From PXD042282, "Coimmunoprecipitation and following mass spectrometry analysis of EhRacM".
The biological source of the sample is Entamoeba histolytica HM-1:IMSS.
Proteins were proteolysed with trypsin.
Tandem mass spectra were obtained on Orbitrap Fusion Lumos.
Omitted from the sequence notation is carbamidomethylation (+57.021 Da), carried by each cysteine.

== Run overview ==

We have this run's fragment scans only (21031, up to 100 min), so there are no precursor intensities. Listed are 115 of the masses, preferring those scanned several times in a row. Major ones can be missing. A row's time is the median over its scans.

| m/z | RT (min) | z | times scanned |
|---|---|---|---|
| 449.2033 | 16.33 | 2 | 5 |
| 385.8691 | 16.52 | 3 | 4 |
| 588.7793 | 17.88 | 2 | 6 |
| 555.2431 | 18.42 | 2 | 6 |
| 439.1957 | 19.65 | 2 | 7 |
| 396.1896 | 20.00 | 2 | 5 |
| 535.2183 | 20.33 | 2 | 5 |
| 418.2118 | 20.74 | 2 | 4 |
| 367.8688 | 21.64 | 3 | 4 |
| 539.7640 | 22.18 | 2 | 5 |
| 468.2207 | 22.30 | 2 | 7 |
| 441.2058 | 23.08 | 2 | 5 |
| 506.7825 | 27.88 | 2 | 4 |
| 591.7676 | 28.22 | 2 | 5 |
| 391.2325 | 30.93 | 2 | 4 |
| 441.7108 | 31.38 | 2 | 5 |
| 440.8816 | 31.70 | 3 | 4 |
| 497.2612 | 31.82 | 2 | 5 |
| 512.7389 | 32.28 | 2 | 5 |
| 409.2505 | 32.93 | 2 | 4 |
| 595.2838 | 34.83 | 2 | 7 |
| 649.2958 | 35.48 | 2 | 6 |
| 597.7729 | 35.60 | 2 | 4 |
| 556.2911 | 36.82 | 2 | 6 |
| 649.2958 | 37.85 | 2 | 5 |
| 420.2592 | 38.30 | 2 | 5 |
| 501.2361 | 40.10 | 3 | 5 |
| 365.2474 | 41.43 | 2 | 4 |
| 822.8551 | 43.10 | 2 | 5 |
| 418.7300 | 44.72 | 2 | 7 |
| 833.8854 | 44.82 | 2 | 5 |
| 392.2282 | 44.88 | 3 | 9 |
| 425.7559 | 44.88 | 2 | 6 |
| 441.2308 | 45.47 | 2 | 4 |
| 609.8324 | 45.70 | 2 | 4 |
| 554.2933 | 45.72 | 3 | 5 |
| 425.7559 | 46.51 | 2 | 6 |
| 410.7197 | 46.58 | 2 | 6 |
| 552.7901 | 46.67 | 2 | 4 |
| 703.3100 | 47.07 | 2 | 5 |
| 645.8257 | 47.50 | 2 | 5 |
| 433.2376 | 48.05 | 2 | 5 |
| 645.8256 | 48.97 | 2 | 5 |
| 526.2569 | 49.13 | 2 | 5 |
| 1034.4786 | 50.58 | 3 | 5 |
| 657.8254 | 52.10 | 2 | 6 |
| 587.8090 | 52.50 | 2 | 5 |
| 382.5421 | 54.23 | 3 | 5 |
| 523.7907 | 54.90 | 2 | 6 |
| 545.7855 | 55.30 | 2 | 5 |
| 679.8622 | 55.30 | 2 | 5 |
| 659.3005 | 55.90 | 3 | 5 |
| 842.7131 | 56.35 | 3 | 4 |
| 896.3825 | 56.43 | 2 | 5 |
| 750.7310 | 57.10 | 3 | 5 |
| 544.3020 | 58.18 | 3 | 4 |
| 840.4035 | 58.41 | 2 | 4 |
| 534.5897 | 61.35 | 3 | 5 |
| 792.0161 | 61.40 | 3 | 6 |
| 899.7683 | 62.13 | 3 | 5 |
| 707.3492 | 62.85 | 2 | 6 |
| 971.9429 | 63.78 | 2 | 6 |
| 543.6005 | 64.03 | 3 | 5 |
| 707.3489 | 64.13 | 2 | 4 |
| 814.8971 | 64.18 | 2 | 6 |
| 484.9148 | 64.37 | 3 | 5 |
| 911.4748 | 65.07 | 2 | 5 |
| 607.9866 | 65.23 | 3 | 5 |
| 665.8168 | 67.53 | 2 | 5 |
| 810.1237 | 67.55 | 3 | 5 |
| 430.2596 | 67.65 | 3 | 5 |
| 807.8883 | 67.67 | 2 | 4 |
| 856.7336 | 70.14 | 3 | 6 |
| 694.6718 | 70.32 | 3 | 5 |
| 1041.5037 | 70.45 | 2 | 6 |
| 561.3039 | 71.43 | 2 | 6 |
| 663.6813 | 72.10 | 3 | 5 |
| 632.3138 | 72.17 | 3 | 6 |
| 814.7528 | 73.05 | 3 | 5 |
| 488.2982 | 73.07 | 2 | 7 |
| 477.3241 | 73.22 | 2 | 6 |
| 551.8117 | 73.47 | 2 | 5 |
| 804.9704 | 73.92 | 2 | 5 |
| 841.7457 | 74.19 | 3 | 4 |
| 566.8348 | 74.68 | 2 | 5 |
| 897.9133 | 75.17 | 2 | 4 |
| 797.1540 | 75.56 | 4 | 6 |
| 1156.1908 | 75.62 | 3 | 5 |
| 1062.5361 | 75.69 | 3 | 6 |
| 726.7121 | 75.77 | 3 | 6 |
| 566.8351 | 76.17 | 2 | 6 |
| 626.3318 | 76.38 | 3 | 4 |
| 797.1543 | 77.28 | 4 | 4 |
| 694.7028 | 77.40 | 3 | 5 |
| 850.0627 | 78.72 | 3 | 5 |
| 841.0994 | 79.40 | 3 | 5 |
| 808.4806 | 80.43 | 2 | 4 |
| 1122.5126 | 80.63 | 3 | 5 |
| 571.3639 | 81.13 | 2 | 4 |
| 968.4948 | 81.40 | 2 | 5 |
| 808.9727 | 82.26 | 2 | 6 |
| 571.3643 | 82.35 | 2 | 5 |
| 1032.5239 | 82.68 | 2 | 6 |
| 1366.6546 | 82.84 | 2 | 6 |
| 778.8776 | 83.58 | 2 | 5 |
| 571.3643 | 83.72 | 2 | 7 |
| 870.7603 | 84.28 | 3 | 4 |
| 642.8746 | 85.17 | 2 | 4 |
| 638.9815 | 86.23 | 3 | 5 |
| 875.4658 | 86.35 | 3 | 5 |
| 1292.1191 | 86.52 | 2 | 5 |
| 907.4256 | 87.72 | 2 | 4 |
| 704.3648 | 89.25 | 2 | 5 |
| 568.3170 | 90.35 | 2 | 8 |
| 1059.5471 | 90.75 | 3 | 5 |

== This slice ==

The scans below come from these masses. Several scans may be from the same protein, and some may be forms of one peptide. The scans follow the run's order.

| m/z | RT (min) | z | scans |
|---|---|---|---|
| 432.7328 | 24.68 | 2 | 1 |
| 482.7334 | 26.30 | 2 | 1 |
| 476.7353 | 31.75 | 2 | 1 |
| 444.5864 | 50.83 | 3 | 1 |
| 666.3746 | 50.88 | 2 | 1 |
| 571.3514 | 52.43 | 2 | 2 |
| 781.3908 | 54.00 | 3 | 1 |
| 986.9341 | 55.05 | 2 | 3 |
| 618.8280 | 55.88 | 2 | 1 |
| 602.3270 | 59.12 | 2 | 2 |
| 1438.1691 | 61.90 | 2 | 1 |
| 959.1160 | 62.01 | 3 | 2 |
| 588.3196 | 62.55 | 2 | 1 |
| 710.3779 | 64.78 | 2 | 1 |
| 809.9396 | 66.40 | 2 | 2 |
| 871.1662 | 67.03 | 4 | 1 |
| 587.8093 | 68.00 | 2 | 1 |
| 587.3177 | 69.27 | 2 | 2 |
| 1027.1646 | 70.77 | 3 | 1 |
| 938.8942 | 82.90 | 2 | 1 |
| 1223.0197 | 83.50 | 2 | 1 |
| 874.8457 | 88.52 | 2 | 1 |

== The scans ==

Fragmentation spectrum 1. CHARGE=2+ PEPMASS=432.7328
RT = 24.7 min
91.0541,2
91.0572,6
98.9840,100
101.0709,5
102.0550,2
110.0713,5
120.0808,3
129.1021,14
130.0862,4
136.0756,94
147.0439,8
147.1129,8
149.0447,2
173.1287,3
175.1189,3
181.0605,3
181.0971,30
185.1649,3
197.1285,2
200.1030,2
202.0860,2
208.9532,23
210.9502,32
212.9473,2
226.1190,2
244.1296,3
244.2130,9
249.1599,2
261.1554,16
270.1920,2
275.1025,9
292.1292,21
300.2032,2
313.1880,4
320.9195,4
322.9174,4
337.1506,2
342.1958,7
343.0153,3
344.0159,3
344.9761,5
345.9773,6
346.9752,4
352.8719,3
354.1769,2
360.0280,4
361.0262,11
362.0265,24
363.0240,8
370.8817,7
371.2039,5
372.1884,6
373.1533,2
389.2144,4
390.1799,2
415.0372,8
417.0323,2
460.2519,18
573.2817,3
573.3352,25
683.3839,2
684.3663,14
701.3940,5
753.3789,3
First choice: YQIAQNK
ID confidence: 0.99
Runners-up: none close
Source protein: Filamin 2, putative (EHI_104630, C4LZ72)
Marked peaks:
imm Q 101.0709
y1-H2O 129.1021
y1-NH3 130.0862
imm Y 136.0756
y1 147.1129
y2-NH3 244.1296
y2 261.1554
b2-NH3 275.1025
b2 292.1292
internal QIA 313.1880
y3-H2O 371.2039
y3-NH3 372.1884
y3 389.2144
y4 460.2519
y5 573.3352
y6-NH3 684.3663
y6 701.3940

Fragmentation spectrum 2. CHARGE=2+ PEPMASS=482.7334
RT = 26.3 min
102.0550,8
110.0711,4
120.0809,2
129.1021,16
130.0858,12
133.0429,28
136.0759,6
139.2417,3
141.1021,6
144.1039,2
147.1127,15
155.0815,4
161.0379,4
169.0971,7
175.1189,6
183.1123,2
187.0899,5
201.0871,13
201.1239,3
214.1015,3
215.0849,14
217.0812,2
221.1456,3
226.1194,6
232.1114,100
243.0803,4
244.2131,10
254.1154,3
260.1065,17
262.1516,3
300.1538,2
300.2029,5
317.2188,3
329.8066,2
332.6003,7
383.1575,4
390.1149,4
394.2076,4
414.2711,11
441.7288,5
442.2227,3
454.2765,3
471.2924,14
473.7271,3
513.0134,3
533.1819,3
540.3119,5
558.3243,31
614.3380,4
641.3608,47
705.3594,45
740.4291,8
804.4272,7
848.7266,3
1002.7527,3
First choice: CVM[Oxidation]SGPGLK
ID confidence: 0.99
Runners-up: none close
Source protein: Filamin 2, putative (EHI_104630, C4LZ72)
Marked peaks:
y1-H2O 129.1021
y1-NH3 130.0858
a1 133.0429
y1 147.1127
internal GP 155.0815
a2 232.1114
b2 260.1065
y3 317.2188
y8-NH3(2+) 394.2076
y4 414.2711
y5 471.2924
precursor-H2O(2+) 473.7271
b5-H2O 533.1819
y6-H2O 540.3119
y6 558.3243
y7-CH4SO 641.3608
y7 705.3594
y8-CH4SO 740.4291
y8 804.4272

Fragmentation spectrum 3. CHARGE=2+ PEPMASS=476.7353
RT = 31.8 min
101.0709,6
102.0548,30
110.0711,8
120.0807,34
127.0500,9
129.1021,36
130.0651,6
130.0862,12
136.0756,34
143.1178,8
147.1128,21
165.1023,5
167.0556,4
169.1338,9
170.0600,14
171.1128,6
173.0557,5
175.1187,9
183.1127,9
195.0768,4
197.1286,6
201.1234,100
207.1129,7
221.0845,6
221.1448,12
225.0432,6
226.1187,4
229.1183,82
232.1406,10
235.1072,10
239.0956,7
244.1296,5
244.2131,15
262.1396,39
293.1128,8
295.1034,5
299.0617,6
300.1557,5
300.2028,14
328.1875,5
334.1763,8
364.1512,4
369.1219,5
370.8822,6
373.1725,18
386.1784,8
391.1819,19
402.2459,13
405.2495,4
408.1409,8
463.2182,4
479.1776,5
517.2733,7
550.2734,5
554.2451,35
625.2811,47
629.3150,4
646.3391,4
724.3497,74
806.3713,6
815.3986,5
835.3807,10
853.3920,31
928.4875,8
First choice: VEVAYEDK
ID confidence: 0.99
Runners-up: none close
Source protein: Filamin 2, putative (EHI_104630, C4LZ72)
Marked peaks:
imm E 102.0548
y1-H2O 129.1021
y1-NH3 130.0862
imm Y 136.0756
internal VA-CO 143.1178
y1 147.1128
internal VA 171.1128
a2 201.1234
internal AY-CO 207.1129
b2 229.1183
internal AY 235.1072
y2-H2O 244.1296
y2 262.1396
internal YE 293.1128
internal EVA 300.1557
b3 328.1875
internal VAY 334.1763
internal AYE 364.1512
y3-H2O 373.1725
y3 391.1819
internal YED 408.1409
internal EVAY 463.2182
internal AYED 479.1776
y4 554.2451
y5 625.2811
y6 724.3497
y7-H2O 835.3807
y7 853.3920

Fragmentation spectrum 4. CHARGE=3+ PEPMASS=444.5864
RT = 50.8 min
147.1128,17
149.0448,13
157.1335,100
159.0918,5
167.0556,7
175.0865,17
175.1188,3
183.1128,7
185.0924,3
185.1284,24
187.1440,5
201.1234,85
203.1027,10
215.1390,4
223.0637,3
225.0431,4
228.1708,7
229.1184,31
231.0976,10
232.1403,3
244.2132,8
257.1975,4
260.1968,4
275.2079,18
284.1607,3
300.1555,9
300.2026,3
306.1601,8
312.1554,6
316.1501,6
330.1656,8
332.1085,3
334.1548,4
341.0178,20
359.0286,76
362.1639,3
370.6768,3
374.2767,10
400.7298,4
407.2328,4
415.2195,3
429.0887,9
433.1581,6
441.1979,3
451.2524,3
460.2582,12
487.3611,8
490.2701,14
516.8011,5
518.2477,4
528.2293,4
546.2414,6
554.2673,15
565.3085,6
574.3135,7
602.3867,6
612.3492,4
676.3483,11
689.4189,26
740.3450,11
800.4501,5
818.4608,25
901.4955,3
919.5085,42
First choice: ALDLTESDIVKK
ID confidence: 0.99
Runners-up: none close
Source protein: 60S acidic ribosomal protein P0 (EHI_090400, B1N2Z3)
Marked peaks:
y1 147.1128
a2 157.1335
b2 185.1284
internal LT-CO 187.1440
internal LD-CO 201.1234
internal TE-CO 203.1027
internal LT 215.1390
internal VK 228.1708
internal LD 229.1184
internal TE 231.0976
y2-H2O 257.1975
y2 275.2079
b3 300.1555
internal DLT-H2O 312.1554
internal SDI 316.1501
internal DLT 330.1656
internal ESD 332.1085
y3 374.2767
y7-H2O(2+) 400.7298
internal SDIV 415.2195
internal TESD 433.1581
y8-H2O(2+) 451.2524
y8(2+) 460.2582
y4 487.3611
y9(2+) 516.8011
y10-H2O(2+) 565.3085
y10(2+) 574.3135
y5 602.3867
y6 689.4189
y7-H2O 800.4501
y7 818.4608
y8-H2O 901.4955
y8 919.5085

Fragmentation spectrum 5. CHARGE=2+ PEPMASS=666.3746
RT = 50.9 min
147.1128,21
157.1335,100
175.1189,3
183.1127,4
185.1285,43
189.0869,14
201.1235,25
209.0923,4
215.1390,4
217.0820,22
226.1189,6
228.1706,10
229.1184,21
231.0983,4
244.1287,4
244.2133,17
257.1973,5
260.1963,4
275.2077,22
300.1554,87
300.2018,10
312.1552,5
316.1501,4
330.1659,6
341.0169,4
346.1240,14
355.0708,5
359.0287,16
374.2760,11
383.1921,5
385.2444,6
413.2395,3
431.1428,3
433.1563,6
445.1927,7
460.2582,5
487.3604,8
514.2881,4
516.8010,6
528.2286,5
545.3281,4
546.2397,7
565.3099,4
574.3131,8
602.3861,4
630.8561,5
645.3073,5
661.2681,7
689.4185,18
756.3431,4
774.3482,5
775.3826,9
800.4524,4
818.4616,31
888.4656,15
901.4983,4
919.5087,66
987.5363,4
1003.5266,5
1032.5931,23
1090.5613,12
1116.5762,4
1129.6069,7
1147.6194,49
Same neutral mass as scan 4, in a different charge state and at about the same time. The peaks in common include scan 4's y4, y5, y6, y7, y8, y8(2+), y9(2+) and y10(2+).
First choice: ALDLTESDIVKK
ID confidence: 0.99
Runners-up: none close
Source protein: 60S acidic ribosomal protein P0 (EHI_090400, B1N2Z3)
Marked peaks:
y1 147.1128
a2 157.1335
b2 185.1285
internal ES-CO 189.0869
internal LD-CO 201.1235
internal LT 215.1390
internal ES 217.0820
internal VK 228.1706
internal LD 229.1184
internal TE 231.0983
y2-H2O 257.1973
y2 275.2077
b3 300.1554
internal DLT-H2O 312.1552
internal SDI 316.1501
internal DLT 330.1659
y3 374.2760
a4 385.2444
b4 413.2395
internal TESD 433.1563
internal ESDI 445.1927
y8(2+) 460.2582
y4 487.3604
b5 514.2881
y9(2+) 516.8010
y10-H2O(2+) 565.3099
y10(2+) 574.3131
y5 602.3861
y11(2+) 630.8561
y6 689.4185
y7-H2O 800.4524
y7 818.4616
y8-H2O 901.4983
y8 919.5087
y9 1032.5931
y10-H2O 1129.6069
y10 1147.6194

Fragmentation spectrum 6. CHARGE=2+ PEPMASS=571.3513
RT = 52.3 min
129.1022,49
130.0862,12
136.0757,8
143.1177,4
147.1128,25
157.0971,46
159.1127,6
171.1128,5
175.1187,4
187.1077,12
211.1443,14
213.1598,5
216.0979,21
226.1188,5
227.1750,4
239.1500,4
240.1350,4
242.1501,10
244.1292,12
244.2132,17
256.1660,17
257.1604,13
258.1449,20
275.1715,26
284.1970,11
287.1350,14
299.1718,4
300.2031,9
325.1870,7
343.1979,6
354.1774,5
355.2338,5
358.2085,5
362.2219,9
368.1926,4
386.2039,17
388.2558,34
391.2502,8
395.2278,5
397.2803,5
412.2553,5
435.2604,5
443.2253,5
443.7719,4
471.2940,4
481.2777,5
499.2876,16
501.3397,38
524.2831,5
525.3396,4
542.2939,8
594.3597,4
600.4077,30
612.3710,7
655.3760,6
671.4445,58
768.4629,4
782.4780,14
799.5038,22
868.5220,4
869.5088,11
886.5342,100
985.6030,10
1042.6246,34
First choice: VGVSQAVLLQK
ID confidence: 0.99
Runners-up: none close
Source protein: 60S acidic ribosomal protein P0 (EHI_090400, B1N2Z3)
Marked peaks:
a2 129.1022
y1-NH3 130.0862
internal AV-CO 143.1177
y1 147.1128
b2 157.0971
internal VS-CO 159.1127
internal AV 171.1128
internal VS 187.1077
internal VL 213.1598
internal SQ 216.0979
internal GVS-H2O 226.1188
internal LL 227.1750
internal LQ 242.1501
internal GVS 244.1292
b3 256.1660
y2-H2O 257.1604
y2-NH3 258.1449
y2 275.1715
internal AVL 284.1970
internal SQA 287.1350
internal QAV 299.1718
b4-H2O 325.1870
b4 343.1979
internal LLQ 355.2338
internal VSQA 386.2039
y3 388.2558
internal AVLL 397.2803
internal QAVL 412.2553
y8-NH3(2+) 435.2604
y8(2+) 443.7719
y4 501.3397
b6-H2O 524.2831
b6 542.2939
y5 600.4077
y6 671.4445
y7-NH3 782.4780
y7 799.5038
y8-H2O 868.5220
y8-NH3 869.5088
y8 886.5342
y9 985.6030
y10 1042.6246

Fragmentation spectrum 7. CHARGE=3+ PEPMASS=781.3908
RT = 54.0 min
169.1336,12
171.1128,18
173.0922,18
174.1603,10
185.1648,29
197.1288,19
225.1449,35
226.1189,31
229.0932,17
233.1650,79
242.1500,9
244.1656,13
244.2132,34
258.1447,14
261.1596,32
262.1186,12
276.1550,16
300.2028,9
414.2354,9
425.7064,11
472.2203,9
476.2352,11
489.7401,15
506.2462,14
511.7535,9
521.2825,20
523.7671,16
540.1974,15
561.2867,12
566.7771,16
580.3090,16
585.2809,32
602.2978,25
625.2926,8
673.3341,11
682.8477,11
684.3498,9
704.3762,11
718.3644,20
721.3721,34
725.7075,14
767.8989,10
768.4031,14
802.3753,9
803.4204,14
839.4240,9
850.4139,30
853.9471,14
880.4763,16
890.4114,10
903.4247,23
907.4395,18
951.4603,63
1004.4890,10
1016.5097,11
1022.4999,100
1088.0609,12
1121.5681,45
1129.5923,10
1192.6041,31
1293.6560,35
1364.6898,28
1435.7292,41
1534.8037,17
First choice: IFNNM[Oxidation]TAVAATAVATESKTEEK
ID confidence: 0.99
Runners-up: none close
Source protein: 60S acidic ribosomal protein P0 (EHI_090400, B1N2Z3)
Marked peaks:
internal AV 171.1128
internal TA 173.0922
internal NN 229.0932
a2 233.1650
internal AVA 242.1500
y2-H2O 258.1447
b2 261.1596
internal FN 262.1186
y2 276.1550
y7(2+) 425.7064
b4-NH3 472.2203
y8(2+) 476.2352
y4 506.2462
y9(2+) 511.7535
y10(2+) 561.2867
b6-CH4SO 673.3341
y13(2+) 682.8477
y14(2+) 718.3644
y6 721.3721
y15(2+) 767.8989
y15(2+)+i 768.4031
y16(2+) 803.4204
y7 850.4139
y17(2+) 853.9471
b8-NH3 890.4114
b8 907.4395
y8 951.4603
y9-H2O 1004.4890
y9 1022.4999
y10 1121.5681
y11 1192.6041
y12 1293.6560
y13 1364.6898
y14 1435.7292
y15 1534.8037

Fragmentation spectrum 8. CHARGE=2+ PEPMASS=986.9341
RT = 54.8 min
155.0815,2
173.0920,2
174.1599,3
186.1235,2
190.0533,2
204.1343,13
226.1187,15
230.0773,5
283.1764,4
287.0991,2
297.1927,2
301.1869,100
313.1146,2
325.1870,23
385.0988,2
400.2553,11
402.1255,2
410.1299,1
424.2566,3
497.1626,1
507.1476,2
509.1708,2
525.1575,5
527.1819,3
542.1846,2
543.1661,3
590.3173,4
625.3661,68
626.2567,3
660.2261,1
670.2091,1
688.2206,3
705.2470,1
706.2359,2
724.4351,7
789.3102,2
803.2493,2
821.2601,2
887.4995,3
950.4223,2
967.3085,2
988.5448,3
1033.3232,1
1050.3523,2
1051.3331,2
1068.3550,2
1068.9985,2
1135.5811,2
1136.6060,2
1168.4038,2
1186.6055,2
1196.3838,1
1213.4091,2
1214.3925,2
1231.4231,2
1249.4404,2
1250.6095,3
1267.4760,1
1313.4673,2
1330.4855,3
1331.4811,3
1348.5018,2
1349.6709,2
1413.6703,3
First choice: DNGDGTYDM[Oxidation]TYVPQVPGK
ID confidence: 0.99
Runners-up: none close
Source protein: Filamin 2, putative (EHI_104630, C4LZ72)
Marked peaks:
internal PG 155.0815
y2-H2O 186.1235
y2 204.1343
internal PQ 226.1187
b2 230.0773
y3-H2O 283.1764
b3 287.0991
y3 301.1869
internal VPQ 325.1870
b4-NH3 385.0988
y4 400.2553
b4 402.1255
internal VPQV 424.2566
internal TYDM[Oxidation] 527.1819
b6-H2O 542.1846
b6-NH3 543.1661
y6 625.3661
b7-H2O 705.2470
b7-NH3 706.2359
y7 724.4351
b8-NH3 821.2601
y8 887.4995
b9-H2O 967.3085
y9 988.5448
b10-H2O 1068.3550
y10 1135.5811
y11-CH4SO 1186.6055
b11-H2O 1231.4231
b11 1249.4404
y11 1250.6095
b12-H2O 1330.4855
b12-NH3 1331.4811
b12 1348.5018
y12-CH4SO 1349.6709
y12 1413.6703

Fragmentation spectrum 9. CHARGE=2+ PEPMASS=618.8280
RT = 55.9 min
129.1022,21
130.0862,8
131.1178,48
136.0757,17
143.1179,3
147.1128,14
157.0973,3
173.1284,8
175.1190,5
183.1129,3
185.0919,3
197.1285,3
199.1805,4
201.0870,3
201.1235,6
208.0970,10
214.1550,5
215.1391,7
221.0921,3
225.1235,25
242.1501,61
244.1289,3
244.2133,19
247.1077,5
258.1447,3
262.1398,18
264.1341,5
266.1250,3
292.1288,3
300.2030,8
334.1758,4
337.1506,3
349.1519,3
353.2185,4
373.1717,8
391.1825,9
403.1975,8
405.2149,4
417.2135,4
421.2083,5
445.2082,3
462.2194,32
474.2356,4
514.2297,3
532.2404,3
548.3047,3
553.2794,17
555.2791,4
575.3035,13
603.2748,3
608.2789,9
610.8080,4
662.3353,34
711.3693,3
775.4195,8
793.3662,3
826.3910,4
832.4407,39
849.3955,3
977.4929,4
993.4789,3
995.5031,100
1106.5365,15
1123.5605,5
First choice: IQYGLSIAEDK
ID confidence: 0.99
Runners-up: none close
Source protein: Filamin 2, putative (EHI_104630, C4LZ72)
Marked peaks:
y1-H2O 129.1022
y1-NH3 130.0862
imm Y 136.0757
y1 147.1128
internal LS-CO 173.1284
internal LS-H2O 183.1129
internal AE 201.0870
internal LS 201.1235
a2 214.1550
internal YG 221.0921
b2-NH3 225.1235
b2 242.1501
y2-H2O 244.1289
internal GLS 258.1447
y2 262.1398
internal QY-CO 264.1341
internal QY 292.1288
internal YGL 334.1758
internal QYG 349.1519
y3-H2O 373.1717
y3 391.1825
b3 405.2149
internal YGLS 421.2083
b4-NH3 445.2082
y4 462.2194
y10-H2O(2+) 553.2794
y5 575.3035
y6 662.3353
y8 832.4407
y9-H2O 977.4929
y9 995.5031
y10-NH3 1106.5365
y10 1123.5605
Likely interfering peptide: HQLDNISAFDYTTQAK (3+, m/z 617.97): b2 266.1250, y5 548.3047, b5 608.2789, y6 711.3693, y7 826.3910

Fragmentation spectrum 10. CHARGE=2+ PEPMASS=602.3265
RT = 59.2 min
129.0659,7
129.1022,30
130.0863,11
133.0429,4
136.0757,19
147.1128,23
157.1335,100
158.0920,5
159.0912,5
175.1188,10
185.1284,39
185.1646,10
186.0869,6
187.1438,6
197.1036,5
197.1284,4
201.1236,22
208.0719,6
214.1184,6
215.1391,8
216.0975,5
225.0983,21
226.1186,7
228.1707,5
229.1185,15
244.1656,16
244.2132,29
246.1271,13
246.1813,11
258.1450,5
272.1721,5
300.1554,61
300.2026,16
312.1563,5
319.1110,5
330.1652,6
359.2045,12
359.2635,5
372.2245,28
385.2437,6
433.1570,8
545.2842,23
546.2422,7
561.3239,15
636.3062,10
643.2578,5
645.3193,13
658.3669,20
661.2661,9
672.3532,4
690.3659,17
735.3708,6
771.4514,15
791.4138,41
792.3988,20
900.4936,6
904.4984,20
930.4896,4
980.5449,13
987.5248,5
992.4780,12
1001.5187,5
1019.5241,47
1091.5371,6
Against scan 5, the neutral mass is about 128.10 Da lighter. The peaks in common include that scan's b2, b3 and y1. Shifted by that mass: that scan's y3 to 246.1813 (y2 here), y4 to 359.2635 (y3 here), y6 to 561.3239 (y5 here), y7 to 690.3659 (y6 here), y8 to 791.4138 (y7 here).
First choice: ALDLTESDIVK
ID confidence: 0.99
Runners-up: none close
Source protein: 60S acidic ribosomal protein P0 (EHI_090400, B1N2Z3)
Marked peaks:
y1-H2O 129.1022
y1-NH3 130.0863
y1 147.1128
a2 157.1335
b2 185.1284
internal LT-CO 187.1438
internal LT-H2O 197.1284
internal LD-CO 201.1236
internal LT 215.1391
y2-H2O 228.1707
internal LD 229.1185
y2 246.1813
b3 300.1554
internal DLT-H2O 312.1563
internal DLT 330.1652
y3 359.2635
internal TESD 433.1570
y5 561.3239
y6-H2O 672.3532
y6 690.3659
y7 791.4138
y8 904.4984
y9-H2O 1001.5187
y9 1019.5241

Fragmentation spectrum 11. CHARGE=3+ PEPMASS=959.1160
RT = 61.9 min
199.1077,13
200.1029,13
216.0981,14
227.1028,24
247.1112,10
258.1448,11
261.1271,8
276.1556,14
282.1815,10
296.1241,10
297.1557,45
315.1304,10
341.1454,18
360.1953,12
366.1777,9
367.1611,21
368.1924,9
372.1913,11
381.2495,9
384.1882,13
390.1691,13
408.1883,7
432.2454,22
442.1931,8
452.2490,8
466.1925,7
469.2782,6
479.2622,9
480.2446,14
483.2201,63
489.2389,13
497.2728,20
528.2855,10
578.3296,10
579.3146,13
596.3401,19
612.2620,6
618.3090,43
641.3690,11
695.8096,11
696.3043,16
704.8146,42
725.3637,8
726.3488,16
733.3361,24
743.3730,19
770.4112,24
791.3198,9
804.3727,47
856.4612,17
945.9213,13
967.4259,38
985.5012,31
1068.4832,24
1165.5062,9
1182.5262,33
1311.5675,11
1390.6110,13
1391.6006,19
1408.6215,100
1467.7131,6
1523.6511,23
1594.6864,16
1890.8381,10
First choice: QSPAIVM[Oxidation]IEPAQADPENTYADGEGVEK
ID confidence: 0.99
Runners-up: none close
Source protein: Filamin 2, putative (EHI_104630, C4LZ72)
Marked peaks:
internal EP-CO 199.1077
internal AQ 200.1029
b2 216.0981
internal EP 227.1028
internal VM[Oxidation] 247.1112
y2-H2O 258.1448
internal M[Oxidation]I 261.1271
y2 276.1556
internal PAI 282.1815
b3-NH3 296.1241
internal PAQ 297.1557
internal QAD 315.1304
internal PEN 341.1454
internal IVM[Oxidation] 360.1953
b4-H2O 366.1777
b4-NH3 367.1611
internal PAQA 368.1924
internal PAIV 381.2495
b4 384.1882
internal M[Oxidation]IE 390.1691
y4 432.2454
internal PENT 442.1931
a5 469.2782
b5-H2O 479.2622
b5-NH3 480.2446
internal PAQAD 483.2201
internal VM[Oxidation]IE 489.2389
b5 497.2728
internal PAIVM[Oxidation] 528.2855
b6-H2O 578.3296
b6-NH3 579.3146
b6 596.3401
y6 618.3090
internal PAIVM[Oxidation]I 641.3690
y13-H2O(2+) 695.8096
y13-NH3(2+) 696.3043
y13(2+) 704.8146
b7-H2O 725.3637
b7-NH3 726.3488
y7 733.3361
b7 743.3730
y8 804.3727
b8 856.4612
y18(2+) 945.9213
b9 985.5012
y10 1068.4832
y11-NH3 1165.5062
y11 1182.5262
y12 1311.5675
y13-H2O 1390.6110
y13-NH3 1391.6006
y13 1408.6215
b14 1467.7131
y14 1523.6511
y15 1594.6864
y18 1890.8381

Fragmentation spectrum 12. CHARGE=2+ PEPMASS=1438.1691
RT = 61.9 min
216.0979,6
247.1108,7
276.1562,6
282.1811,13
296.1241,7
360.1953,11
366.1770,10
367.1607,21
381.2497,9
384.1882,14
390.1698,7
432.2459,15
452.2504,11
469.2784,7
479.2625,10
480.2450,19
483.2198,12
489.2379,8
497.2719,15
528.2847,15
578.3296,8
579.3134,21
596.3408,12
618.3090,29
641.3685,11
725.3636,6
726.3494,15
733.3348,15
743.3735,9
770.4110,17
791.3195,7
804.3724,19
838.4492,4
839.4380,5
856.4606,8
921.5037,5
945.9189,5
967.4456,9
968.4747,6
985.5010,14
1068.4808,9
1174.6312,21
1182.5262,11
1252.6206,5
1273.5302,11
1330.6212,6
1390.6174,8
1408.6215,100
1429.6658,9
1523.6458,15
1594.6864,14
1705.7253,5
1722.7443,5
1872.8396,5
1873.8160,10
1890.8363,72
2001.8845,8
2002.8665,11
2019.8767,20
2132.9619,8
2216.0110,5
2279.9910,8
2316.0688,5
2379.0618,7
The same neutral mass as scan 11, at another charge and at about the same time. The peaks in common include scan 11's y8, y10, y11, y13, y14, y15, y18 and y18(2+).
First choice: QSPAIVM[Oxidation]IEPAQADPENTYADGEGVEK
ID confidence: 0.99
Runners-up: none close
Source protein: Filamin 2, putative (EHI_104630, C4LZ72)
Marked peaks:
b2 216.0979
internal VM[Oxidation] 247.1108
y2 276.1562
internal PAI 282.1811
b3-NH3 296.1241
internal IVM[Oxidation] 360.1953
b4-H2O 366.1770
b4-NH3 367.1607
internal PAIV 381.2497
b4 384.1882
internal M[Oxidation]IE 390.1698
y4 432.2459
a5 469.2784
b5-H2O 479.2625
b5-NH3 480.2450
internal PAQAD 483.2198
internal VM[Oxidation]IE 489.2379
b5 497.2719
internal PAIVM[Oxidation] 528.2847
b6-H2O 578.3296
b6-NH3 579.3134
b6 596.3408
y6 618.3090
internal PAIVM[Oxidation]I 641.3685
b7-H2O 725.3636
b7-NH3 726.3494
y7 733.3348
b7 743.3735
y8 804.3724
b8-H2O 838.4492
b8-NH3 839.4380
b8 856.4606
b9-CH4SO 921.5037
y18(2+) 945.9189
b9-NH3 968.4747
b9 985.5010
y10 1068.4808
y11 1182.5262
y25(2+) 1330.6212
y13-H2O 1390.6174
y13 1408.6215
precursor-NH3(2+) 1429.6658
y14 1523.6458
y15 1594.6864
y16-NH3 1705.7253
y16 1722.7443
y18-H2O 1872.8396
y18-NH3 1873.8160
y18 1890.8363
y19-NH3 2002.8665
y19 2019.8767
y20 2132.9619
y21-CH4SO 2216.0110
y21 2279.9910
y22 2379.0618

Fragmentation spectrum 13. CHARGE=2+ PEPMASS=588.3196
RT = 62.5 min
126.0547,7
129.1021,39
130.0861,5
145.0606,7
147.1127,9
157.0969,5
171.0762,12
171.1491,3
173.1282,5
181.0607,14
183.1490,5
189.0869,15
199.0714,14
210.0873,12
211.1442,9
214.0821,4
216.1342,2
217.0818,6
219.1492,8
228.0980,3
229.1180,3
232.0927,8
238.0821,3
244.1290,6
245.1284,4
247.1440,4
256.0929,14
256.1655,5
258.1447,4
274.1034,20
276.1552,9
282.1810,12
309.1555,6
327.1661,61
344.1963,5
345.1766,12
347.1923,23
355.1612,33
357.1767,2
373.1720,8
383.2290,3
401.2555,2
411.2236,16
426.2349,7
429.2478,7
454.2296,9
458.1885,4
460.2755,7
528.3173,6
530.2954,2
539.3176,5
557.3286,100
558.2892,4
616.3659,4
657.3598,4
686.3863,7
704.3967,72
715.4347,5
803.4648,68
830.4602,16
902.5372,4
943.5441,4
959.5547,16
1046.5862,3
First choice: ESGVVFPLAEK
ID confidence: 0.99
Runners-up: none close
Source protein: 60S acidic ribosomal protein P0 (EHI_090400, B1N2Z3)
Marked peaks:
y1-H2O 129.1021
y1-NH3 130.0861
internal SG 145.0606
y1 147.1127
internal GV 157.0969
internal PL-CO 183.1490
a2 189.0869
b2-H2O 199.0714
internal PL 211.1442
b2 217.0818
internal VF-CO 219.1492
internal SGV 244.1290
internal FP 245.1284
internal VF 247.1440
b3-H2O 256.0929
internal GVV 256.1655
y2-H2O 258.1447
b3 274.1034
y2 276.1552
internal PLA 282.1810
internal VFP 344.1963
a4 345.1766
y3 347.1923
b4-H2O 355.1612
b4 373.1720
internal PLAE 411.2236
internal FPLA 429.2478
b5-H2O 454.2296
y4 460.2755
y5-H2O 539.3176
y5 557.3286
y6-H2O 686.3863
y6 704.3967
y7 803.4648
y8 902.5372
y9 959.5547
y10 1046.5862

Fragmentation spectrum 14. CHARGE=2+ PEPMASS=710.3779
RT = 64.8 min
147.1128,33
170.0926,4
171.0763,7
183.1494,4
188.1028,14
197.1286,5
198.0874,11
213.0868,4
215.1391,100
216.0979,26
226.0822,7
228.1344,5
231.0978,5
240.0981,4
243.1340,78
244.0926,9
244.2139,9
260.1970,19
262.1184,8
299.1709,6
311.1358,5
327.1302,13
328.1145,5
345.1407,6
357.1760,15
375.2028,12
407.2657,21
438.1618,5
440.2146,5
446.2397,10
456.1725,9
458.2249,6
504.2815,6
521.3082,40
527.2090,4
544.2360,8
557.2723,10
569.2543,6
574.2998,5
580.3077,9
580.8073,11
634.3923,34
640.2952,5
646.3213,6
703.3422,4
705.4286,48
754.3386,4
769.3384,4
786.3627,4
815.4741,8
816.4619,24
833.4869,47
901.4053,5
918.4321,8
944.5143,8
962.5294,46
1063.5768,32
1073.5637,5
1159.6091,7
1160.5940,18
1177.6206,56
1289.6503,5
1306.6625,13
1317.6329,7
First choice: LENTEQALNFIK
ID confidence: 0.99
Runners-up: none close
Source protein: Filamin 2, putative (EHI_104630, C4LZ72)
Marked peaks:
y1 147.1128
internal NT-CO 188.1028
internal NT-H2O 198.0874
internal TE-H2O 213.0868
a2 215.1391
internal NT 216.0979
internal EN-H2O 226.0822
internal LN 228.1344
internal TE 231.0978
b2 243.1340
internal EN 244.0926
y2 260.1970
internal NF 262.1184
internal ALN 299.1709
internal ENT-H2O 327.1302
internal ENT 345.1407
b3 357.1760
internal LNF 375.2028
y3 407.2657
b4-H2O 440.2146
internal ALNF 446.2397
b4 458.2249
y4-NH3 504.2815
y4 521.3082
b5-H2O 569.2543
y10-H2O(2+) 580.3077
y10-H2O(2+)+i 580.8073
y5 634.3923
y6 705.4286
b7-NH3 769.3384
b7 786.3627
y7-NH3 816.4619
y7 833.4869
y8-H2O 944.5143
y8 962.5294
y9 1063.5768
y10-H2O 1159.6091
y10-NH3 1160.5940
y10 1177.6206
y11 1306.6625

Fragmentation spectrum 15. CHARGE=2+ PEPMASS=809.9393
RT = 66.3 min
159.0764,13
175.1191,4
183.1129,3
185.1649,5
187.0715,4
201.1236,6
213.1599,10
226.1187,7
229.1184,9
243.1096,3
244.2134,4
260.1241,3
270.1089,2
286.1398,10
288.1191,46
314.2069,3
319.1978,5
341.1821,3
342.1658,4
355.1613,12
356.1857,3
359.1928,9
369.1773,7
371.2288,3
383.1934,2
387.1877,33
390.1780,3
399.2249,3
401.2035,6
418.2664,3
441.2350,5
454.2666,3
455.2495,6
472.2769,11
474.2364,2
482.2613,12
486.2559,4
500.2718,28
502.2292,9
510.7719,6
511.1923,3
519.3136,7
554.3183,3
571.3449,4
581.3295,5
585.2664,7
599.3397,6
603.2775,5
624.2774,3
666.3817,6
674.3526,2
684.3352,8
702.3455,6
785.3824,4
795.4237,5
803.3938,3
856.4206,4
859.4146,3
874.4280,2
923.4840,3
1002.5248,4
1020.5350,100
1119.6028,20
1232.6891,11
First choice: TGEVLVPQEFTVTAK
ID confidence: 0.99
Runners-up: none close
Source protein: Filamin 2, putative (EHI_104630, C4LZ72)
Marked peaks:
b2 159.0764
internal VL-CO 185.1649
internal GE 187.0715
y2-NH3 201.1236
internal VL 213.1599
internal PQ 226.1187
internal EV 229.1184
a3 260.1241
b3-H2O 270.1089
internal GEV 286.1398
b3 288.1191
y3 319.1978
internal PQE 355.1613
a4 359.1928
b4-H2O 369.1773
b4 387.1877
internal GEVL 399.2249
y4 418.2664
a5 472.2769
b5-H2O 482.2613
b5 500.2718
internal PQEF 502.2292
y9(2+) 510.7719
y5 519.3136
a6 571.3449
b6-H2O 581.3295
b6 599.3397
internal PQEFT 603.2775
y6 666.3817
internal PQEFTV 702.3455
y7 795.4237
y8 923.4840
y9-H2O 1002.5248
y9 1020.5350
y10 1119.6028
y11 1232.6891

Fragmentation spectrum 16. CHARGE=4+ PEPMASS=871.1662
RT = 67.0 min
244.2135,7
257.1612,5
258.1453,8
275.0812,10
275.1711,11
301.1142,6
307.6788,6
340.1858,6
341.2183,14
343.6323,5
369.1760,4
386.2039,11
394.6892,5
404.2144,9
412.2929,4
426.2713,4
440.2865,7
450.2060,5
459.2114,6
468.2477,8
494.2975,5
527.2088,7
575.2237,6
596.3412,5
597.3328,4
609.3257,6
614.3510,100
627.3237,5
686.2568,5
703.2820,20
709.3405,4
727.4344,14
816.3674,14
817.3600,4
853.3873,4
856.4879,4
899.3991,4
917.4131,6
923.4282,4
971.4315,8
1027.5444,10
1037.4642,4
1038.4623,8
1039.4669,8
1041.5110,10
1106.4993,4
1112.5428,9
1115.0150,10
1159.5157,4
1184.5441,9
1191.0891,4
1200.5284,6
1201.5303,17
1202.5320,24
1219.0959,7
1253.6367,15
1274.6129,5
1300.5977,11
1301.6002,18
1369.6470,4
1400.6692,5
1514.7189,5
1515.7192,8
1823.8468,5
First choice: NCKGDQITQGGVTWNAHVFDPEGNEIPIEQK
ID confidence: 0.99
Runners-up: none close
Source protein: Filamin 2, putative (EHI_104630, C4LZ72)
Marked peaks:
y2-H2O 257.1612
y2-NH3 258.1453
b2 275.0812
y2 275.1711
internal GDQ 301.1142
y5(2+) 307.6788
internal EIP 340.1858
b6-NH3(2+) 343.6323
y3-H2O 386.2039
y3 404.2144
b8-H2O(2+) 450.2060
b8(2+) 459.2114
internal PIEQ 468.2477
internal PEGNE 527.2088
b5 575.2237
y5-H2O 596.3412
y5 614.3510
y11(2+) 627.3237
b6-NH3 686.2568
b6 703.2820
y6 727.4344
b7 816.3674
b8-H2O 899.3991
b8 917.4131
y9 1027.5444
b20-NH3(2+) 1106.4993
y19(2+) 1112.5428
b20(2+) 1115.0150
b11 1159.5157
y22(2+) 1219.0959
y11 1253.6367
y23-NH3(2+) 1274.6129
Likely interfering peptide: ILNVVYNASDNDFVR (2+, m/z 869.94): b3 341.2183, b4 440.2865, y8 923.4282, y9 1037.4642, y10 1200.5284

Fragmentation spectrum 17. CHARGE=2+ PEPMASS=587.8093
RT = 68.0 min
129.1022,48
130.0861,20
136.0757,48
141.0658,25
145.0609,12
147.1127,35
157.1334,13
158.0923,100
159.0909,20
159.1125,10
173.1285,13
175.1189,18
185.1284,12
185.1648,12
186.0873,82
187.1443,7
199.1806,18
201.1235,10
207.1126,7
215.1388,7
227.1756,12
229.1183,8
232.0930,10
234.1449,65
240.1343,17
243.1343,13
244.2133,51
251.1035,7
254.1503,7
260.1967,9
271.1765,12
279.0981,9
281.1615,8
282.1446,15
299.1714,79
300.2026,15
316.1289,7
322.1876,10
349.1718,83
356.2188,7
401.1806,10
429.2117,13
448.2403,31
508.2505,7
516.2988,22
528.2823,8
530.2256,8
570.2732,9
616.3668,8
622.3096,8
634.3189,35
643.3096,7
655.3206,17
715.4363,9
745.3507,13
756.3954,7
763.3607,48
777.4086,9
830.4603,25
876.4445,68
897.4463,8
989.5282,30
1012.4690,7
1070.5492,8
First choice: NALLEWVN[Deamidated]SK
ID confidence: 0.99
Runners-up: none close
Source protein: Filamin 2, putative (EHI_104630, C4LZ72)
Marked peaks:
y1-H2O 129.1022
y1-NH3 130.0861
y1 147.1127
internal AL-CO 157.1334
a2 158.0923
imm W 159.0909
internal AL 185.1284
b2 186.0873
internal LL-CO 199.1806
internal LE-CO 215.1388
internal LL 227.1756
y2 234.1449
internal LE 243.1343
a3 271.1765
b3-H2O 281.1615
b3-NH3 282.1446
b3 299.1714
internal EW 316.1289
y3 349.1718
internal LLE 356.2188
internal WVN[Deamidated] 401.1806
internal LEW 429.2117
y4 448.2403
internal LEWV 528.2823
internal EWVN[Deamidated] 530.2256
y5 634.3189
y6-H2O 745.3507
y6 763.3607
y7 876.4445
y8 989.5282

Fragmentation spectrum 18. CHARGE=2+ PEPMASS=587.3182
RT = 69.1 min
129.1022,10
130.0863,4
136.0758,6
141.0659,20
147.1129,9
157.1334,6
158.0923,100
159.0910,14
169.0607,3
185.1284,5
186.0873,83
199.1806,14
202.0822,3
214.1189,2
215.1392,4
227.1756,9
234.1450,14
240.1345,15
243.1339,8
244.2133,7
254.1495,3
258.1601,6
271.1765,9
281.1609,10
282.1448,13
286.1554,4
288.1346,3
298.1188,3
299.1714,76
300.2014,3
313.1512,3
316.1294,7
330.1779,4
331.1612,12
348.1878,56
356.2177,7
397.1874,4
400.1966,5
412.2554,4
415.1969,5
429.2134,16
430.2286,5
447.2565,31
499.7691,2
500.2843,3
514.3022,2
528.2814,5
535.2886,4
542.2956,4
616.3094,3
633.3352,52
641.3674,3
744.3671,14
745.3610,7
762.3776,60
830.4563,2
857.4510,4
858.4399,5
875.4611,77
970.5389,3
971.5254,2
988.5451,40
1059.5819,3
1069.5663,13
Relative to scan 17, the neutral mass is about 0.98 Da lighter. Shared peaks include scan 17's b2, b3, y1 and y2. Shifted by that mass: scan 17's y3 to 348.1878, y4 to 447.2565, y5 to 633.3352, y6 to 762.3776, y7 to 875.4611.
First choice: NALLEWVNSK
ID confidence: 0.99
Runners-up: none close
Source protein: Filamin 2, putative (EHI_104630, C4LZ72)
Marked peaks:
y1-H2O 129.1022
y1-NH3 130.0863
y1 147.1129
internal AL-CO 157.1334
a2 158.0923
imm W 159.0910
b2-NH3 169.0607
internal AL 185.1284
b2 186.0873
internal LL-CO 199.1806
internal NS 202.0822
internal VN 214.1189
internal LE-CO 215.1392
internal LL 227.1756
y2 234.1450
internal LE 243.1339
internal WV-CO 258.1601
a3 271.1765
b3-H2O 281.1609
b3-NH3 282.1448
internal WV 286.1554
internal EW-CO 288.1346
internal EW-H2O 298.1188
b3 299.1714
internal EW 316.1294
y3-H2O 330.1779
y3-NH3 331.1612
y3 348.1878
internal LLE 356.2177
internal EWV-H2O 397.1874
internal WVN 400.1966
b4 412.2554
internal EWV 415.1969
internal LEW 429.2134
y4-NH3 430.2286
y4 447.2565
internal LEWV 528.2814
internal LLEW 542.2956
y5-NH3 616.3094
y5 633.3352
y6-H2O 744.3671
y6 762.3776
y7-H2O 857.4510
y7-NH3 858.4399
y7 875.4611
y8-H2O 970.5389
y8-NH3 971.5254
y8 988.5451
y9 1059.5819

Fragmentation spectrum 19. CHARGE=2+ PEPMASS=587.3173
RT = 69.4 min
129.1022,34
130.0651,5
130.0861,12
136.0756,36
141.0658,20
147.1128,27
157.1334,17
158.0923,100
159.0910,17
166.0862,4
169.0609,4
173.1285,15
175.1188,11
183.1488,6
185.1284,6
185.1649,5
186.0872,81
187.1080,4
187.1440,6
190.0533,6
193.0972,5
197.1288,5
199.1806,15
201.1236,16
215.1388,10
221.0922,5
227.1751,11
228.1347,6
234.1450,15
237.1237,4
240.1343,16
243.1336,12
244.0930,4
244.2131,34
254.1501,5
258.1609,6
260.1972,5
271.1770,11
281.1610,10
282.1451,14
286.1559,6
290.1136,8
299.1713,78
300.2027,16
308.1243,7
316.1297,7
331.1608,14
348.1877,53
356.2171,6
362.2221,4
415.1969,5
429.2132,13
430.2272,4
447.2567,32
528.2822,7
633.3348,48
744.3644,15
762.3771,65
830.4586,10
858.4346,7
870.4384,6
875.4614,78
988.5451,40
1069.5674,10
The same precursor as scan 18 and at about the same time. Shared peaks include scan 18's y1, y2, y3, y4, y5, y6, y7 and y8.
First choice: NALLEWVNSK
ID confidence: 0.99
Runners-up: none close
Source protein: Filamin 2, putative (EHI_104630, C4LZ72)
Marked peaks:
y1-H2O 129.1022
y1-NH3 130.0861
y1 147.1128
internal AL-CO 157.1334
a2 158.0923
imm W 159.0910
b2-NH3 169.0609
internal AL 185.1284
b2 186.0872
internal LL-CO 199.1806
internal LE-CO 215.1388
internal LL 227.1751
y2 234.1450
internal LE 243.1336
internal WV-CO 258.1609
a3 271.1770
b3-H2O 281.1610
b3-NH3 282.1451
internal WV 286.1559
b3 299.1713
internal EW 316.1297
y3-NH3 331.1608
y3 348.1877
internal LLE 356.2171
internal EWV 415.1969
internal LEW 429.2132
y4-NH3 430.2272
y4 447.2567
internal LEWV 528.2822
y5 633.3348
y6-H2O 744.3644
y6 762.3771
y7-NH3 858.4346
y7 875.4614
y8 988.5451

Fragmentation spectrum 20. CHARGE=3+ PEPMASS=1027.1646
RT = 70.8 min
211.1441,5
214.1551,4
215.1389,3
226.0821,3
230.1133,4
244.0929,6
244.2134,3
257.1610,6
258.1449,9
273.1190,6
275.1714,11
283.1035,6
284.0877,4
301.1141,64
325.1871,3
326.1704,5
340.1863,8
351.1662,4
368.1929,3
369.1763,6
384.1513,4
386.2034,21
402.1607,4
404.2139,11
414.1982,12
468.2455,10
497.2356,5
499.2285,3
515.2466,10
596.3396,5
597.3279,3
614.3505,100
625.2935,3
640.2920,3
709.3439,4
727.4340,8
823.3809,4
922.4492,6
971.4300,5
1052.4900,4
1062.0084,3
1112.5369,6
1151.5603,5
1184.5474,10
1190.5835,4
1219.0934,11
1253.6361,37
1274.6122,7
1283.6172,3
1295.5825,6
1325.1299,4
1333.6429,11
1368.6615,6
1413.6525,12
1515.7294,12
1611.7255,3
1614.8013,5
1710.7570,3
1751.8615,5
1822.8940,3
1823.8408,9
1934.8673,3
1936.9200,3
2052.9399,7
Against scan 16, this peptide measures about 402.16 Da lighter. Shared peaks include that scan's y2, y3, y5, y6, y11, y19(2+) and y22(2+). Moved by the same mass: that scan's b6 to 301.1141 (b3 here), b7 to 414.1982 (b4 here), b8 to 515.2466 (b5 here).
First choice: GDQITQGGVTWNAHVFDPEGNEIPIEQK
ID confidence: 0.99
Runners-up: none close
Source protein: Filamin 2, putative (EHI_104630, C4LZ72)
Marked peaks:
internal IP 211.1441
internal IT 215.1389
internal TQ 230.1133
internal DQ 244.0929
y2-H2O 257.1610
y2-NH3 258.1449
a3 273.1190
y2 275.1714
b3-H2O 283.1035
b3-NH3 284.0877
b3 301.1141
internal EIP 340.1863
y3-H2O 386.2034
y3 404.2139
b4 414.1982
internal PIEQ 468.2455
b5-H2O 497.2356
internal HVFD 499.2285
b5 515.2466
y5-H2O 596.3396
y5-NH3 597.3279
y5 614.3505
b6-H2O 625.2935
internal PEGNEI 640.2920
y6 727.4340
y18(2+) 1062.0084
y19(2+) 1112.5369
y21(2+) 1190.5835
y22(2+) 1219.0934
y11 1253.6361
y23-NH3(2+) 1274.6122
y24-NH3(2+) 1325.1299
y24(2+) 1333.6429
y12 1368.6615
y13 1515.7294
y14 1614.8013
y15 1751.8615
y16 1822.8940
b19 2052.9399

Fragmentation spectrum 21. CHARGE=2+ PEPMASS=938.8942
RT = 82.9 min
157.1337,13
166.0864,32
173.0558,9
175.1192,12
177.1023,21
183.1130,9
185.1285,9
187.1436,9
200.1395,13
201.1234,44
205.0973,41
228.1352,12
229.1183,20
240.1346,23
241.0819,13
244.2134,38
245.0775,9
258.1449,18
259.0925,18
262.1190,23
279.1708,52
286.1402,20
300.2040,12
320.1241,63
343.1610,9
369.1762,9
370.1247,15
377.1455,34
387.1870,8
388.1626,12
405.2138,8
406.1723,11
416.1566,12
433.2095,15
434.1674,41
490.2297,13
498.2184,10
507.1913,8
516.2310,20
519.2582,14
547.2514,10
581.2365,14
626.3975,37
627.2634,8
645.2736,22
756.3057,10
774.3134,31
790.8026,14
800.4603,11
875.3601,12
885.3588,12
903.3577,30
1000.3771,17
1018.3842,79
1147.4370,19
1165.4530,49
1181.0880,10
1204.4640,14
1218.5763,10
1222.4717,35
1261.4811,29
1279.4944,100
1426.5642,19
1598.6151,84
First choice: KEEEEEEDFGGFGDLF
ID confidence: 0.65
Runners-up: EKEEEEEDFGGFGDLF (0.35)
The peaks leave doubt about the order of one residue pair.
Source protein: 60S acidic ribosomal protein P0 (EHI_090400, B1N2Z3), if the peptide is right
Marked peaks (top candidate):
y1 166.0864
internal GD 173.0558
internal FG-CO 177.1023
internal DL-CO 201.1234
internal FG 205.0973
internal DL 229.1183
b2-H2O 240.1346
internal EE-H2O 241.0819
internal ED 245.0775
b2 258.1449
internal EE 259.0925
internal FGG 262.1190
y2 279.1708
internal GDL 286.1402
internal DFG 320.1241
b3-H2O 369.1762
internal DFGG 377.1455
b3 387.1870
y4-H2O 433.2095
b4-H2O 498.2184
b4 516.2310
b5-H2O 627.2634
b5 645.2736
b6-H2O 756.3057
b6 774.3134
b14-H2O(2+) 790.8026
a7 875.3601
b7 903.3577
b8-H2O 1000.3771
b8 1018.3842
b9-H2O 1147.4370
b9 1165.4530
b10-H2O 1204.4640
b10 1222.4717
b11-H2O 1261.4811
b11 1279.4944
b12 1426.5642
b14 1598.6151

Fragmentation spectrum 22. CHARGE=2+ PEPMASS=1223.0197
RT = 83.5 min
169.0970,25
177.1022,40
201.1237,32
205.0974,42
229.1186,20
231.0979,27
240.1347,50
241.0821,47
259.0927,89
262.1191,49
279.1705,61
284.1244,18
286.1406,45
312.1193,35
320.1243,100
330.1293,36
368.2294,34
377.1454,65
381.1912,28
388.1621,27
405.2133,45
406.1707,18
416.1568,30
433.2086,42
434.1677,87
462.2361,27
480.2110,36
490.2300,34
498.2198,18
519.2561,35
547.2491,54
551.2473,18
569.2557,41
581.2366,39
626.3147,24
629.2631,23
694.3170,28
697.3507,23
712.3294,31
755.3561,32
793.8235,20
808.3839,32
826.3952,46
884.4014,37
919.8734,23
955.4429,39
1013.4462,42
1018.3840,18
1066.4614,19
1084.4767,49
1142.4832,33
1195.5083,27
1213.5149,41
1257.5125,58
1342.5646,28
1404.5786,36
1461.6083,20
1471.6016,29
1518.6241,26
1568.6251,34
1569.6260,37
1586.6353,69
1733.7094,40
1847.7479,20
First choice: EEAPAAKEEEEEEDFGGFGDLF
ID confidence: 0.99
Runners-up: none close
Source protein: 60S acidic ribosomal protein P0 (EHI_090400, B1N2Z3)
Marked peaks:
internal AP 169.0970
internal FG-CO 177.1022
internal DL-CO 201.1237
internal FG 205.0974
internal DL 229.1186
a2 231.0979
internal APA 240.1347
b2-H2O 241.0821
b2 259.0927
internal FGG 262.1191
y2 279.1705
internal GDL 286.1406
b3-H2O 312.1193
internal DFG 320.1243
b3 330.1293
internal PAAK 368.2294
internal DFGG 377.1454
y4-H2O 433.2086
b5-H2O 480.2110
b5 498.2198
b6-H2O 551.2473
b6 569.2557
internal PAAKEE 626.3147
y7-H2O 694.3170
b7 697.3507
y7 712.3294
b14(2+) 793.8235
b8-H2O 808.3839
b8 826.3952
b9 955.4429
b10-H2O 1066.4614
b10 1084.4767
b11-H2O 1195.5083
b11 1213.5149
b12 1342.5646
b13 1471.6016
b14-H2O 1568.6251
b14-H2O+i 1569.6260
b14 1586.6353
b15 1733.7094
b17 1847.7479

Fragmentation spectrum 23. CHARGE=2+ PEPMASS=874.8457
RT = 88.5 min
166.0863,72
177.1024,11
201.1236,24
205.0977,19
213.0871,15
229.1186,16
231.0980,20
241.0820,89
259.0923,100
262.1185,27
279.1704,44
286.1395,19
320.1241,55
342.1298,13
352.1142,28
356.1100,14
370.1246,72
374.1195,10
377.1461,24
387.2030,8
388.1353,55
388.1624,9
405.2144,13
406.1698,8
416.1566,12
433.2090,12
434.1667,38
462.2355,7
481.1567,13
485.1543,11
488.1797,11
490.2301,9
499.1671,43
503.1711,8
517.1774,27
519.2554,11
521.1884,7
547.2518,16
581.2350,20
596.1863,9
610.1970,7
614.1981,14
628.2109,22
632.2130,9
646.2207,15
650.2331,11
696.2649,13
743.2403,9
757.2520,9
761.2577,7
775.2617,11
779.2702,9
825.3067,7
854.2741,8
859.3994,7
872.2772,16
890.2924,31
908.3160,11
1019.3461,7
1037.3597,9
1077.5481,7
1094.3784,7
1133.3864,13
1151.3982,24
Against scan 22, the neutral mass is about 696.35 Da lighter. Shared peaks include scan 22's b2 and y2. Shifted by that mass: that scan's b10 to 388.1353 (b3 here), b11 to 517.1774 (b4 here), b12 to 646.2207 (b5 here), b13 to 775.2617 (b6 here), b14 to 890.2924 (b7 here).
First choice: EEEEEEDFGGFGDLF
ID confidence: 0.99
Runners-up: none close
Source protein: 60S acidic ribosomal protein P0 (EHI_090400, B1N2Z3)
Marked peaks:
y1 166.0863
internal FG-CO 177.1024
internal DL-CO 201.1236
internal FG 205.0977
internal DL 229.1186
a2 231.0980
b2-H2O 241.0820
b2 259.0923
internal FGG 262.1185
y2 279.1704
internal GDL 286.1395
internal DFG 320.1241
internal EED-H2O 356.1100
b3-H2O 370.1246
internal EED 374.1195
internal DFGG 377.1461
b3 388.1353
y4-H2O 433.2090
b4-H2O 499.1671
b4 517.1774
internal EEDF 521.1884
b5-H2O 628.2109
b5 646.2207
b6-H2O 757.2520
b6 775.2617
y8 859.3994
b7-H2O 872.2772
b7 890.2924
b8-H2O 1019.3461
b8 1037.3597
b9 1094.3784
b10-H2O 1133.3864
b10 1151.3982

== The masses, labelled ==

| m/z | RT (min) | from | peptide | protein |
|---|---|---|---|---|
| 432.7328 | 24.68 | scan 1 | YQIAQNK | Filamin 2, putative (C4LZ72) |
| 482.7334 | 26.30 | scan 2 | CVM[Oxidation]SGPGLK | Filamin 2, putative (C4LZ72) |
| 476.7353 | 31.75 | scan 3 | VEVAYEDK | Filamin 2, putative (C4LZ72) |
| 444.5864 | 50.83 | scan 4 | ALDLTESDIVKK | 60S acidic ribosomal protein P0 (B1N2Z3) |
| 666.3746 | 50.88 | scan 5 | ALDLTESDIVKK | 60S acidic ribosomal protein P0 (B1N2Z3) |
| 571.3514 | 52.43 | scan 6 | VGVSQAVLLQK | 60S acidic ribosomal protein P0 (B1N2Z3) |
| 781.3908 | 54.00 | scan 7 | IFNNM[Oxidation]TAVAATAVATESKTEEK | 60S acidic ribosomal protein P0 (B1N2Z3) |
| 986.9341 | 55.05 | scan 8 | DNGDGTYDM[Oxidation]TYVPQVPGK | Filamin 2, putative (C4LZ72) |
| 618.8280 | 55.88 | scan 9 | IQYGLSIAEDK | Filamin 2, putative (C4LZ72) |
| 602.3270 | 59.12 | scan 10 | ALDLTESDIVK | 60S acidic ribosomal protein P0 (B1N2Z3) |
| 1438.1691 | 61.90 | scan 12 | QSPAIVM[Oxidation]IEPAQADPENTYADGEGVEK | Filamin 2, putative (C4LZ72) |
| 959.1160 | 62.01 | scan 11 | QSPAIVM[Oxidation]IEPAQADPENTYADGEGVEK | Filamin 2, putative (C4LZ72) |
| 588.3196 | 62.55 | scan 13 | ESGVVFPLAEK | 60S acidic ribosomal protein P0 (B1N2Z3) |
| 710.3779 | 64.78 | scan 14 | LENTEQALNFIK | Filamin 2, putative (C4LZ72) |
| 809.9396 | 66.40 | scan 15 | TGEVLVPQEFTVTAK | Filamin 2, putative (C4LZ72) |
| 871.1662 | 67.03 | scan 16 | NCKGDQITQGGVTWNAHVFDPEGNEIPIEQK | Filamin 2, putative (C4LZ72) |
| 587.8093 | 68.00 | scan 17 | NALLEWVN[Deamidated]SK | Filamin 2, putative (C4LZ72) |
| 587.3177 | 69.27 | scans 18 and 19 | NALLEWVNSK | Filamin 2, putative (C4LZ72) |
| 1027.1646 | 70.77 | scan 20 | GDQITQGGVTWNAHVFDPEGNEIPIEQK | Filamin 2, putative (C4LZ72) |
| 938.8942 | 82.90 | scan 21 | KEEEEEEDFGGFGDLF (uncertain) | 60S acidic ribosomal protein P0 (B1N2Z3), if the peptide is right |
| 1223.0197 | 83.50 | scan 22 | EEAPAAKEEEEEEDFGGFGDLF | 60S acidic ribosomal protein P0 (B1N2Z3) |
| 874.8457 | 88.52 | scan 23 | EEEEEEDFGGFGDLF | 60S acidic ribosomal protein P0 (B1N2Z3) |

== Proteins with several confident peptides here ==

- Scans 1, 2, 3, 8, 9, 11, 12, 14, 15, 16, 17, 18, 19 and 20: 11 peptides of Filamin 2, putative (EHI_104630, C4LZ72). These scans cover residues 68-79, 112-118, 124-133, 179-189, 250-322, 325-332 and 336-362 of its 857 residues.
- Scans 4, 5, 6, 7, 10, 13, 22 and 23: 7 peptides of 60S acidic ribosomal protein P0 (EHI_090400, B1N2Z3). These scans cover residues 174-184, 210-221, 261-293 and 295-316 of its 316 residues. Scan 21 may belong here too.